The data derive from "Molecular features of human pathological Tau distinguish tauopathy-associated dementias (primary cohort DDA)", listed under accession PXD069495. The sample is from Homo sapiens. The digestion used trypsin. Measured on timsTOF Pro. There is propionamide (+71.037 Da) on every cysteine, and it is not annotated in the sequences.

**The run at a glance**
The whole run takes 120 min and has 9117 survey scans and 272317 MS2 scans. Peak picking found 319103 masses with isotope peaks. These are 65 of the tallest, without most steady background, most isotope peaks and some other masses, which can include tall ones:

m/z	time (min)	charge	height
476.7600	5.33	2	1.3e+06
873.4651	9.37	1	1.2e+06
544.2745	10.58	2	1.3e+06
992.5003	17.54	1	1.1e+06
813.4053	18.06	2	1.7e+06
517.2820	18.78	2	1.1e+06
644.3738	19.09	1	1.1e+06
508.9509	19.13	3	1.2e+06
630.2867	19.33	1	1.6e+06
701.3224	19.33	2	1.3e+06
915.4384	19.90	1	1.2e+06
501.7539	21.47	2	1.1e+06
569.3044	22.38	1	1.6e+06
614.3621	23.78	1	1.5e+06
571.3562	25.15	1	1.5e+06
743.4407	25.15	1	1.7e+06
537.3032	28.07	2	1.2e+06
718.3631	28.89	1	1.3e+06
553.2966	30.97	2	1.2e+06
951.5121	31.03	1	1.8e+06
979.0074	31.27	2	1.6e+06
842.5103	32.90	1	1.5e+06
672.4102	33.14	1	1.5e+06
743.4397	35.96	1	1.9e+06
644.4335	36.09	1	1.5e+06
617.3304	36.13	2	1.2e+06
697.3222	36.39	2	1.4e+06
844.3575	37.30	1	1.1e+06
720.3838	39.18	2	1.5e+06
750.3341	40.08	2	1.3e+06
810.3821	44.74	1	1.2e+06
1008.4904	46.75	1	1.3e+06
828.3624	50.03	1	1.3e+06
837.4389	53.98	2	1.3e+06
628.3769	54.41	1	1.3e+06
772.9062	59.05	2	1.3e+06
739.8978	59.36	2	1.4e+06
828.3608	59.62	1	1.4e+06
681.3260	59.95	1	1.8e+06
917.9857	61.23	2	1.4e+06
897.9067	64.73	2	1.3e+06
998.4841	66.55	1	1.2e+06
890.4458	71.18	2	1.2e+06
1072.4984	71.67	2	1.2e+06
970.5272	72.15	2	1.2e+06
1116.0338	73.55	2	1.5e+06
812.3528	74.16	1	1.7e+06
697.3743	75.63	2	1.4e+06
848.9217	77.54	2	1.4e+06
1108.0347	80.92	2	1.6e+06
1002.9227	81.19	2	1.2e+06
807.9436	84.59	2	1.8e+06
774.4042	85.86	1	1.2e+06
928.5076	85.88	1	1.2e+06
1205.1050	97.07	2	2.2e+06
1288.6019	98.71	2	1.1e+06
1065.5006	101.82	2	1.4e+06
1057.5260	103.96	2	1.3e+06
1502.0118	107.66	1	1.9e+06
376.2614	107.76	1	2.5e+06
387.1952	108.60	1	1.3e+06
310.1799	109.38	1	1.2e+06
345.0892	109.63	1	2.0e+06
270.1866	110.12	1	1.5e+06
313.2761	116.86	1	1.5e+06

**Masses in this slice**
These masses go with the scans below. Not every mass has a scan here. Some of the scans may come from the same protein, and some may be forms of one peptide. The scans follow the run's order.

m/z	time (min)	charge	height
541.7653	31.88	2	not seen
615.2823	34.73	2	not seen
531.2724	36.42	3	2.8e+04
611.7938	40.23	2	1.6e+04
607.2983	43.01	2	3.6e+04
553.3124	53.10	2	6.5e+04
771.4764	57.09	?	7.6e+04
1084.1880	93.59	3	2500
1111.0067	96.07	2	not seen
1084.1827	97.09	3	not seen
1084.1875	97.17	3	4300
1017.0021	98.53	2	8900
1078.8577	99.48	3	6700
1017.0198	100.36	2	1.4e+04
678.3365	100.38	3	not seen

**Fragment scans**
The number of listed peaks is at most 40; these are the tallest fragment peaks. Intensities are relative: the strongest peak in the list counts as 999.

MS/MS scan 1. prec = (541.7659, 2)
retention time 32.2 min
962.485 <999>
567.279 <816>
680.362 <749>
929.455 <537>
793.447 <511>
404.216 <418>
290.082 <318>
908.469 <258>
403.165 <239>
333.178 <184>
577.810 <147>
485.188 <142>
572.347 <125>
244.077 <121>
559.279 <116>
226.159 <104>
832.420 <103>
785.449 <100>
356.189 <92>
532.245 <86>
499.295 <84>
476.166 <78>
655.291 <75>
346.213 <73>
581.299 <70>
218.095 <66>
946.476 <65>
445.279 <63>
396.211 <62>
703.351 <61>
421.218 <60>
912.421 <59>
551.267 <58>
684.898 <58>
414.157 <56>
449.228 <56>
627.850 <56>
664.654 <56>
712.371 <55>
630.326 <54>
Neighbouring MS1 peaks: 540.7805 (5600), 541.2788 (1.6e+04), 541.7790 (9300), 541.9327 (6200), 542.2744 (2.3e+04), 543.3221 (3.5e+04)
Assignments: y3 = 333.18; y4 = 404.22; y5 = 567.28; y6 = 680.36; y7 = 793.45; y8 = 908.47; b2 = 290.08; b3 = 403.17
Top hit: CDIIYAGEK, probability 99%

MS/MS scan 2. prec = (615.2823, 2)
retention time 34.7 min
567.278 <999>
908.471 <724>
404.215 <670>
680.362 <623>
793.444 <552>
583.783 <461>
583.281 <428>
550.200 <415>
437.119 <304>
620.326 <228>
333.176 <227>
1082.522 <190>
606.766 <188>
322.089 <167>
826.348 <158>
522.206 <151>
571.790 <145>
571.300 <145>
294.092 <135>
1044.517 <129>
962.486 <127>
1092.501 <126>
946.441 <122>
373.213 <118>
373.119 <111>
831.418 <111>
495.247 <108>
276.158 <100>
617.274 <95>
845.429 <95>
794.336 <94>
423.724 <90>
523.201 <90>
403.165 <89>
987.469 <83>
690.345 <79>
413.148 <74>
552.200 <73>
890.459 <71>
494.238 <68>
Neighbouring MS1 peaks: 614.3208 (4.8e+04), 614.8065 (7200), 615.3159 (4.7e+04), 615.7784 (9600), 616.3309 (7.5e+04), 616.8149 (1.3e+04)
Relative to scan 1, the neutral mass is about 147.03 Da heavier. Shared peaks include scan 1's y3, y4, y5, y6, y7 and y8. Moved by the same mass: scan 1's b2 to 437.12 (b3 here), b3 to 550.20 (b4 here).
Assignments: y2 = 276.16; y3 = 333.18; y4 = 404.22; y5 = 567.28; y6 = 680.36; y7 = 793.44; y8 = 908.47; y9 = 1082.52; b2 = 322.09; b3 = 437.12; b4 = 550.20; b6 = 826.35; y8-H2O = 890.46; b3-CH4SO = 373.12; a2 = 294.09; a4 = 522.21; precursor-CH4SO 2+ = 583.28; precursor-NH3 2+ = 606.77; internal CDI = 403.17; precursor-CH4SO 2+ isotope = 583.78
Top hit: M(ox)CDIIYAGEK, probability 99%

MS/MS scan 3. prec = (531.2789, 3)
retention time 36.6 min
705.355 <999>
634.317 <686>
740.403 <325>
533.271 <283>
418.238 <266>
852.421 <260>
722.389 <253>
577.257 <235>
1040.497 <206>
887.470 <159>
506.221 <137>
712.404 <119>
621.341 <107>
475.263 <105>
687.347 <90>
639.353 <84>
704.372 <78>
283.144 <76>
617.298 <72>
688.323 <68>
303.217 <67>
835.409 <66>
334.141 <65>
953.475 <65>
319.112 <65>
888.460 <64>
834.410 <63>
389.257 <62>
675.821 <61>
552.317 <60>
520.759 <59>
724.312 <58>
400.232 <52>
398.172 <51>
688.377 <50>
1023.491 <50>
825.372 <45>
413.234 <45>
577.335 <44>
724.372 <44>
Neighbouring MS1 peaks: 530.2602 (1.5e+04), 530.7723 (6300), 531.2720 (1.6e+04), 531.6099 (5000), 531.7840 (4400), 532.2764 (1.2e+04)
Assignments: y2 = 303.22; y3 = 418.24; y4 = 533.27; y5 = 634.32; y6 = 705.36; y7 = 852.42; y8 = 953.48; y9 = 1040.50; y9 2+ = 520.76; y11 2+ = 675.82; b3 = 389.26; b4 = 552.32; b5 = 639.35; b6 = 740.40; b7 = 887.47; y3-H2O = 400.23; y5-NH3 = 617.30; y6-H2O = 687.35; y6-NH3 = 688.32; y7-H2O = 834.41; y7-NH3 = 835.41; y9-NH3 = 1023.49; b5-H2O = 621.34; b6-H2O = 722.39; a6 = 712.40; internal FYS = 398.17
Top hit: KLFYSTFATDDRK, probability 99%

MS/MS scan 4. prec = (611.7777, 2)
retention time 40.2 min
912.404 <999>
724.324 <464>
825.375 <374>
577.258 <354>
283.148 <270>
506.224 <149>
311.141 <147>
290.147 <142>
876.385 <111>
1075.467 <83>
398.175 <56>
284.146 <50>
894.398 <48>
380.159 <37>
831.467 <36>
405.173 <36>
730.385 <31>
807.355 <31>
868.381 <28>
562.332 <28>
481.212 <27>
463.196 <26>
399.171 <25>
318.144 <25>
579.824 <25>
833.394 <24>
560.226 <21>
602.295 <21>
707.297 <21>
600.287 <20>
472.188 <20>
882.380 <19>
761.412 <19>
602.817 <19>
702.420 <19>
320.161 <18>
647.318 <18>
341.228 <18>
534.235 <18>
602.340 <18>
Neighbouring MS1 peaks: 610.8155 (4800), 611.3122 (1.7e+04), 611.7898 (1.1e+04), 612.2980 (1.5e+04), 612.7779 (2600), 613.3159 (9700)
Assignments: y2 = 290.15; y3 = 405.17; y4 = 506.22; y5 = 577.26; y6 = 724.32; y7 = 825.38; y8 = 912.40; y9 = 1075.47; b2 = 311.14; b3 = 398.18; y5-NH3 = 560.23; y6-NH3 = 707.30; y7-H2O = 807.36; y8-H2O = 894.40; b3-H2O = 380.16; b4-H2O = 481.21; a2 = 283.15; internal TFA = 320.16
Top hit: FYSTFATDDR, probability 99%

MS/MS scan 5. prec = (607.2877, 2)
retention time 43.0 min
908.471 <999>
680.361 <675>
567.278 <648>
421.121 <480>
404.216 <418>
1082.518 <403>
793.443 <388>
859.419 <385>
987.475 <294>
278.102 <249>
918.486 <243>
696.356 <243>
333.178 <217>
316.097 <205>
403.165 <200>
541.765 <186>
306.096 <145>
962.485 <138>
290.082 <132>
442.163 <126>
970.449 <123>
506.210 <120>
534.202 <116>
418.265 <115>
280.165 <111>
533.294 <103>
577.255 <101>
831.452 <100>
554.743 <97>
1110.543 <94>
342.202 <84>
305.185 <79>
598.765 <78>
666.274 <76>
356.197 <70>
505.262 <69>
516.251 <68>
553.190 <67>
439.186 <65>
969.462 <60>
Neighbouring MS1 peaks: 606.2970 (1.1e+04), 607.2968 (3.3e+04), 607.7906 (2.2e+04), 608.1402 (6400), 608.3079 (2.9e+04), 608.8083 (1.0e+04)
Against scan 2, this peptide measures about 15.99 Da lighter. The peaks in common include scan 2's y3, y4, y5, y6, y7, y8 and y9. Moved by the same mass: scan 2's b2 to 306.10, b3 to 421.12, b4 to 534.20.
Assignments: y3 = 333.18; y4 = 404.22; y5 = 567.28; y6 = 680.36; y7 = 793.44; y8 = 908.47; y9 = 1082.52; y9 2+ = 541.77; b2 = 306.10; b3 = 421.12; b4 = 534.20; a2 = 278.10; a4 = 506.21; precursor-NH3 2+ = 598.77; internal CD = 290.08; internal DII = 342.20; internal CDI = 403.17; internal DIIY = 505.26; internal CDII = 516.25
Top hit: MCDIIYAGEK, probability 99%

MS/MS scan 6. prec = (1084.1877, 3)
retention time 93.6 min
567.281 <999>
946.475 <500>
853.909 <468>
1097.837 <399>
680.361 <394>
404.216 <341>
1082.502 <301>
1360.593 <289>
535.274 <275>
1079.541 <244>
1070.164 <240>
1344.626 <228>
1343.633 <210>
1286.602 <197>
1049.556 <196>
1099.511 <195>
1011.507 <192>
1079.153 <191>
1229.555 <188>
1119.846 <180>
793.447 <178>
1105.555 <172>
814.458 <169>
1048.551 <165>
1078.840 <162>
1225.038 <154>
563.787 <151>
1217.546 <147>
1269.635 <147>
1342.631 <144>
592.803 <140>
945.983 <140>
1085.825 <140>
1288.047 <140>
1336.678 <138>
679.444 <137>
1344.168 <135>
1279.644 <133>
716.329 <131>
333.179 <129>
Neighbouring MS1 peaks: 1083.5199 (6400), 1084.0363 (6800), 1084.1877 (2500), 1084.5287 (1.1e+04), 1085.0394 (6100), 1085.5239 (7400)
Compared with scan 2, the neutral mass is about 2020.99 Da heavier. The peaks in common include scan 2's y3, y4, y5, y6, y7 and y9.
Assignments: y3 = 333.18; y4 = 404.22; y5 = 567.28; y6 = 680.36; y7 = 793.45; y9 = 1082.50; y10 = 1229.56; y11 = 1360.59; y12 2+ = 716.33; b7 = 679.44; b17 2+ = 853.91; b19 2+ = 945.98; b20 2+ = 1011.51; b25 2+ = 1342.63
Top hit: KPVIAAVN(deam)GYAFGGGCELAMM(ox)CDIIYAGEK, probability 70%

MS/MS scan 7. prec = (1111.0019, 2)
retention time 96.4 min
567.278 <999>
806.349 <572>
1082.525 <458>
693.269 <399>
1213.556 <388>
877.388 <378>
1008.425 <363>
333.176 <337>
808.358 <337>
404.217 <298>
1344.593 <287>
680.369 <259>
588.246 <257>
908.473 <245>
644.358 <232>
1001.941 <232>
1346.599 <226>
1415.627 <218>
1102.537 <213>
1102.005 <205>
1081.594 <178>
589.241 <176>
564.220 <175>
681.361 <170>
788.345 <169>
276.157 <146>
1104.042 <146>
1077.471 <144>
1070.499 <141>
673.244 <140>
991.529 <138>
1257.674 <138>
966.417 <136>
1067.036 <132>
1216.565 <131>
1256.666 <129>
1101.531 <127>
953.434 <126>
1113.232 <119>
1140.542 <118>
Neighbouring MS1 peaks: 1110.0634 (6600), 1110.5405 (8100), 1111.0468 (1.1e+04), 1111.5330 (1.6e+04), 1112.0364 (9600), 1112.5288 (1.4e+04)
Against scan 5, the neutral mass is about 1007.43 Da heavier. The peaks in common include that scan's y3, y4, y5, y6, y8 and y9.
Assignments: y2 = 276.16; y3 = 333.18; y4 = 404.22; y5 = 567.28; y6 = 680.37; y8 = 908.47; y9 = 1082.53; y10 = 1213.56; y11 = 1344.59; y12 = 1415.63; y18 2+ = 1001.94; b6 = 564.22; b7 = 693.27; b8 = 806.35; b9 = 877.39; b10 = 1008.43; b8-H2O = 788.35; precursor-H2O 2+ = 1102.01
Top hit: AFGGGCELAMMCDIIYAGEK, probability 99%

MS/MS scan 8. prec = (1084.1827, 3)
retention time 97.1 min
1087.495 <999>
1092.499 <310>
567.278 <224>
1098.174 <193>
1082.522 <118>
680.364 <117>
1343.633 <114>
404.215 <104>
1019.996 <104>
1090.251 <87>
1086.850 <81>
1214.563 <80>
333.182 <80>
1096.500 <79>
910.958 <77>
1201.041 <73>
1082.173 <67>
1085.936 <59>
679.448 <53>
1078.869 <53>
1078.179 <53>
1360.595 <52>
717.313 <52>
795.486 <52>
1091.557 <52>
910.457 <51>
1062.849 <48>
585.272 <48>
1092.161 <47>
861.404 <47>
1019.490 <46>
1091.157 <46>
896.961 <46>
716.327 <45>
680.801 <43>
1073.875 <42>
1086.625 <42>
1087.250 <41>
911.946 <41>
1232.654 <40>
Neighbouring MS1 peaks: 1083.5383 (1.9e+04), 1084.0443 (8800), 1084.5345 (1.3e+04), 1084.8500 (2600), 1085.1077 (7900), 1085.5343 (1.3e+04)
Relative to scan 2, this peptide measures about 2020.98 Da heavier. The peaks in common include that scan's y3, y4, y5, y6 and y9.
Assignments: y3 = 333.18; y4 = 404.22; y5 = 567.28; y6 = 680.36; y9 = 1082.52; y11 = 1360.60; y11 2+ = 680.80; y12 2+ = 716.33; b7 = 679.45; b12 = 1232.65; b18 2+ = 910.46; b20 2+ = 1019.49; precursor-CH4SO 3+ = 1062.85; precursor-H2O 3+ = 1078.18; b18 2+ isotope = 910.96; b20 2+ isotope = 1020.00
Top hit: KPVIAAVN(deam)GYAFGGGCELAM(ox)MCDIIYAGEK, probability 65%; alternatively KPVIAAVN(deam)GYAFGGGCELAMM(ox)CDIIYAGEK, probability 20%
The fragments leave the site open.

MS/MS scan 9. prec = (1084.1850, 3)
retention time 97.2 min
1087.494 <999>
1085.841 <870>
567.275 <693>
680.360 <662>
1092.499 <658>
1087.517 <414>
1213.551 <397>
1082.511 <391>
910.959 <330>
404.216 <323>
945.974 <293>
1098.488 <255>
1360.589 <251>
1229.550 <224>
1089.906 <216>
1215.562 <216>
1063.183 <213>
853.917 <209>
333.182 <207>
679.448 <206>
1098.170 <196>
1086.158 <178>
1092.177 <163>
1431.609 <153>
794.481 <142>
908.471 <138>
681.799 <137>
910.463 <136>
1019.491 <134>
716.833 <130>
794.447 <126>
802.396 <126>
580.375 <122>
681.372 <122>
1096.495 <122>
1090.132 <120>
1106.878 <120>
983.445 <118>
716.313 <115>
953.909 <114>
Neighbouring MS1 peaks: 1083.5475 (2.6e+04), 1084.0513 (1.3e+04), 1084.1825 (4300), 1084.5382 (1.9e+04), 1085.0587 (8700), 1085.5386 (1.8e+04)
Relative to scan 2, this peptide measures about 2020.98 Da heavier. The peaks in common include that scan's y3, y4, y5, y6, y8 and y9.
Assignments: y3 = 333.18; y4 = 404.22; y5 = 567.28; y6 = 680.36; y8 = 908.47; y9 = 1082.51; y10 = 1213.55; y11 = 1360.59; y12 = 1431.61; y12 2+ = 716.31; b6 = 580.38; b7 = 679.45; b8 = 794.48; b17 2+ = 853.92; b18 2+ = 910.46; b19 2+ = 945.97; b20 2+ = 1019.49; b23 2+ = 1229.55
Top hit: KPVIAAVN(deam)GYAFGGGCELAM(ox)MCDIIYAGEK, probability 85%

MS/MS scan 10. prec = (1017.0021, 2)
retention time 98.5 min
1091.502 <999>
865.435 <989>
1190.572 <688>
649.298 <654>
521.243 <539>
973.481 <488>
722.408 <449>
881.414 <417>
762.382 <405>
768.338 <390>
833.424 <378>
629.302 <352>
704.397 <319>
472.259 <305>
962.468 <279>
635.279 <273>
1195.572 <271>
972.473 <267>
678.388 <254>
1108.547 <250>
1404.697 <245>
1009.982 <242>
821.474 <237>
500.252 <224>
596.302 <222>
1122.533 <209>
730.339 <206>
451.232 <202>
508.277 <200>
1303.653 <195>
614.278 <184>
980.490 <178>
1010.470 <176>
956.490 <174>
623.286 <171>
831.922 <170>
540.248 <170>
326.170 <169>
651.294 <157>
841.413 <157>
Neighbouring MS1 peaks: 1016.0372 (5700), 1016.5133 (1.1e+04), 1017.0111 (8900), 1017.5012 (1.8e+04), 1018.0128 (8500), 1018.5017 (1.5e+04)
Assignments: y4 = 521.24; y5 = 649.30; y6 = 762.38; y7 = 833.42; y8 = 962.47; y9 = 1091.50; y10 = 1190.57; y11 = 1303.65; y12 = 1404.70; b4 = 500.25; b5 = 629.30; b6 = 730.34; a4 = 472.26
Top hit: ICP(ox)VETLVEEAIQCAEK, probability 50%

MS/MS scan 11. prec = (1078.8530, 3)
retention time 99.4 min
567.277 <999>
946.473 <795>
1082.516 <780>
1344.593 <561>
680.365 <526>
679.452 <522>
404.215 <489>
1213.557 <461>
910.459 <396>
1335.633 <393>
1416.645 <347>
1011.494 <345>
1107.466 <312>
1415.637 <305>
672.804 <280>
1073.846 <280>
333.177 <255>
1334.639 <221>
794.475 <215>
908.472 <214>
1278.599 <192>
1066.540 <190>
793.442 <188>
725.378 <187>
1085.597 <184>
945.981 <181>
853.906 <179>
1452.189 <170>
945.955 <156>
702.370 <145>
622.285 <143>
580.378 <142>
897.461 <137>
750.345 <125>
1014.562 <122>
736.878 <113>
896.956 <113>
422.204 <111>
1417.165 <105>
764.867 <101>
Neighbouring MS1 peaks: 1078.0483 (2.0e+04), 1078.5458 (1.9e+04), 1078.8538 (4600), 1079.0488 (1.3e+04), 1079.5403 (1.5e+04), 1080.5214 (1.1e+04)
Compared with scan 9, the neutral mass is about 16.00 Da lighter. Shared peaks include scan 9's b19 2+, y3, y4, y5, y6, y8, y9 and y10. Moved by the same mass, divided by the ion's charge: that scan's b20 2+ to 1011.49, y11 to 1344.59, y12 to 1415.64.
Assignments: y3 = 333.18; y4 = 404.22; y5 = 567.28; y6 = 680.37; y7 = 793.44; y8 = 908.47; y9 = 1082.52; y10 = 1213.56; y11 = 1344.59; y11 2+ = 672.80; y12 = 1415.64; y13 2+ = 764.87; b6 = 580.38; b7 = 679.45; b8 = 794.48; b10 = 1014.56; b11 = 1085.60; b15 2+ = 702.37; b17 2+ = 853.91; b18 2+ = 910.46; b19 2+ = 945.98; b20 2+ = 1011.49; b25 2+ = 1334.64; y12 isotope = 1416.65
Top hit: KPVIAAVN(deam)GYAFGGGCELAMMCDIIYAGEK, probability 98%

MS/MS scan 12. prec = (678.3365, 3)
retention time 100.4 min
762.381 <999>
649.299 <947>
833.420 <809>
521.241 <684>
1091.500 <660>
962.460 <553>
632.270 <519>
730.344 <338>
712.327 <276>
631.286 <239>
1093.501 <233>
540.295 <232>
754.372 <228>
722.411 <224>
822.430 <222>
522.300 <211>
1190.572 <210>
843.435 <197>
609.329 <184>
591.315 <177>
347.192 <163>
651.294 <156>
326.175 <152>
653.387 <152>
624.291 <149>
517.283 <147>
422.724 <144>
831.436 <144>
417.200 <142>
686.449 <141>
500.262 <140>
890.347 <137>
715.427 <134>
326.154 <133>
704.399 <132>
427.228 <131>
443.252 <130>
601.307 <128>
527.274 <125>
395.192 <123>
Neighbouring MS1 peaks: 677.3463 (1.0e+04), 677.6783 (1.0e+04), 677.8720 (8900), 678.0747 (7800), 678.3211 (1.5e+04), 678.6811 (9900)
Assignments: y3 = 347.19; y4 = 521.24; y5 = 649.30; y6 = 762.38; y7 = 833.42; y8 = 962.46; y9 = 1091.50; y10 = 1190.57; b6 = 730.34; b7 = 843.44; y5-H2O = 631.29; y5-NH3 = 632.27; b6-H2O = 712.33; internal VETL = 443.25
Top hit: ICP(ox)VETLVEEAIQCAEK, probability 70%

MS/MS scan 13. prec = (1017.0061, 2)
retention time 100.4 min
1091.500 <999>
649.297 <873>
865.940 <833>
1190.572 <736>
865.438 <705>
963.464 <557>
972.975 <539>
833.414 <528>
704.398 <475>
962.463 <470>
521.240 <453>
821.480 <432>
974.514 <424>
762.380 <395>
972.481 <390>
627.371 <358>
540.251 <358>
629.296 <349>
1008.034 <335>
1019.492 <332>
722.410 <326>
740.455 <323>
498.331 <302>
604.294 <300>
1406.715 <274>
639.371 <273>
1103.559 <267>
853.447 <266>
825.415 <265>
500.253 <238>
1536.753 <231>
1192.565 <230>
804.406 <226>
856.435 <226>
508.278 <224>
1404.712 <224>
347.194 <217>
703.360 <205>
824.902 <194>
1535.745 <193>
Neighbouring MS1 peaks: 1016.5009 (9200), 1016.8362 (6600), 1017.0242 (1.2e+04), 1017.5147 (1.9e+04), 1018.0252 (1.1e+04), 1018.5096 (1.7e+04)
Assignments: y3 = 347.19; y4 = 521.24; y5 = 649.30; y6 = 762.38; y7 = 833.41; y8 = 962.46; y9 = 1091.50; y10 = 1190.57; y12 = 1404.71; b4 = 500.25; b5 = 629.30; b7-H2O = 825.42; y8 isotope = 963.46
Top hit: ICP(ox)VETLVEEAIQCAEK, probability 50%

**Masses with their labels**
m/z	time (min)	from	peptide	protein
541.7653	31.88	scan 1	CDIIYAGEK	ECHS1
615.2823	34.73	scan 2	M(ox)CDIIYAGEK	ECHS1
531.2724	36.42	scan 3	KLFYSTFATDDRK	ECHS1
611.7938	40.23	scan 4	FYSTFATDDR	ECHS1
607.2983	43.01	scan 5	MCDIIYAGEK	ECHS1
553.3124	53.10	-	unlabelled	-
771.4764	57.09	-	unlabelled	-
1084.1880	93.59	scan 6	KPVIAAVN(deam)GYAFGGGCELAMM(ox)CDIIYAGEK (uncertain)	ECHS1, if the peptide is right
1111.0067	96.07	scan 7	AFGGGCELAMMCDIIYAGEK	ECHS1
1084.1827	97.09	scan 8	KPVIAAVN(deam)GYAFGGGCELAM(ox)MCDIIYAGEK (uncertain)	ECHS1, if the peptide is right
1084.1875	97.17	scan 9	KPVIAAVN(deam)GYAFGGGCELAM(ox)MCDIIYAGEK	ECHS1
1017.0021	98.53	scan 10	ICP(ox)VETLVEEAIQCAEK (uncertain)	ECHS1, if the peptide is right
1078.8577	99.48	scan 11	KPVIAAVN(deam)GYAFGGGCELAMMCDIIYAGEK	ECHS1
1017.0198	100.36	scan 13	ICP(ox)VETLVEEAIQCAEK (uncertain)	ECHS1, if the peptide is right
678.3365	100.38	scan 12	ICP(ox)VETLVEEAIQCAEK (uncertain)	ECHS1, if the peptide is right

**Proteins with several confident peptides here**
- Scans 1, 2, 3, 4, 5, 7, 9 and 11: 6 peptides of Enoyl-CoA hydratase, mitochondrial (ECHS1, P30084). These scans cover residues 128-157 and 261-273 of its 290 residues. Scans 6, 8, 10, 12 and 13 may belong here too.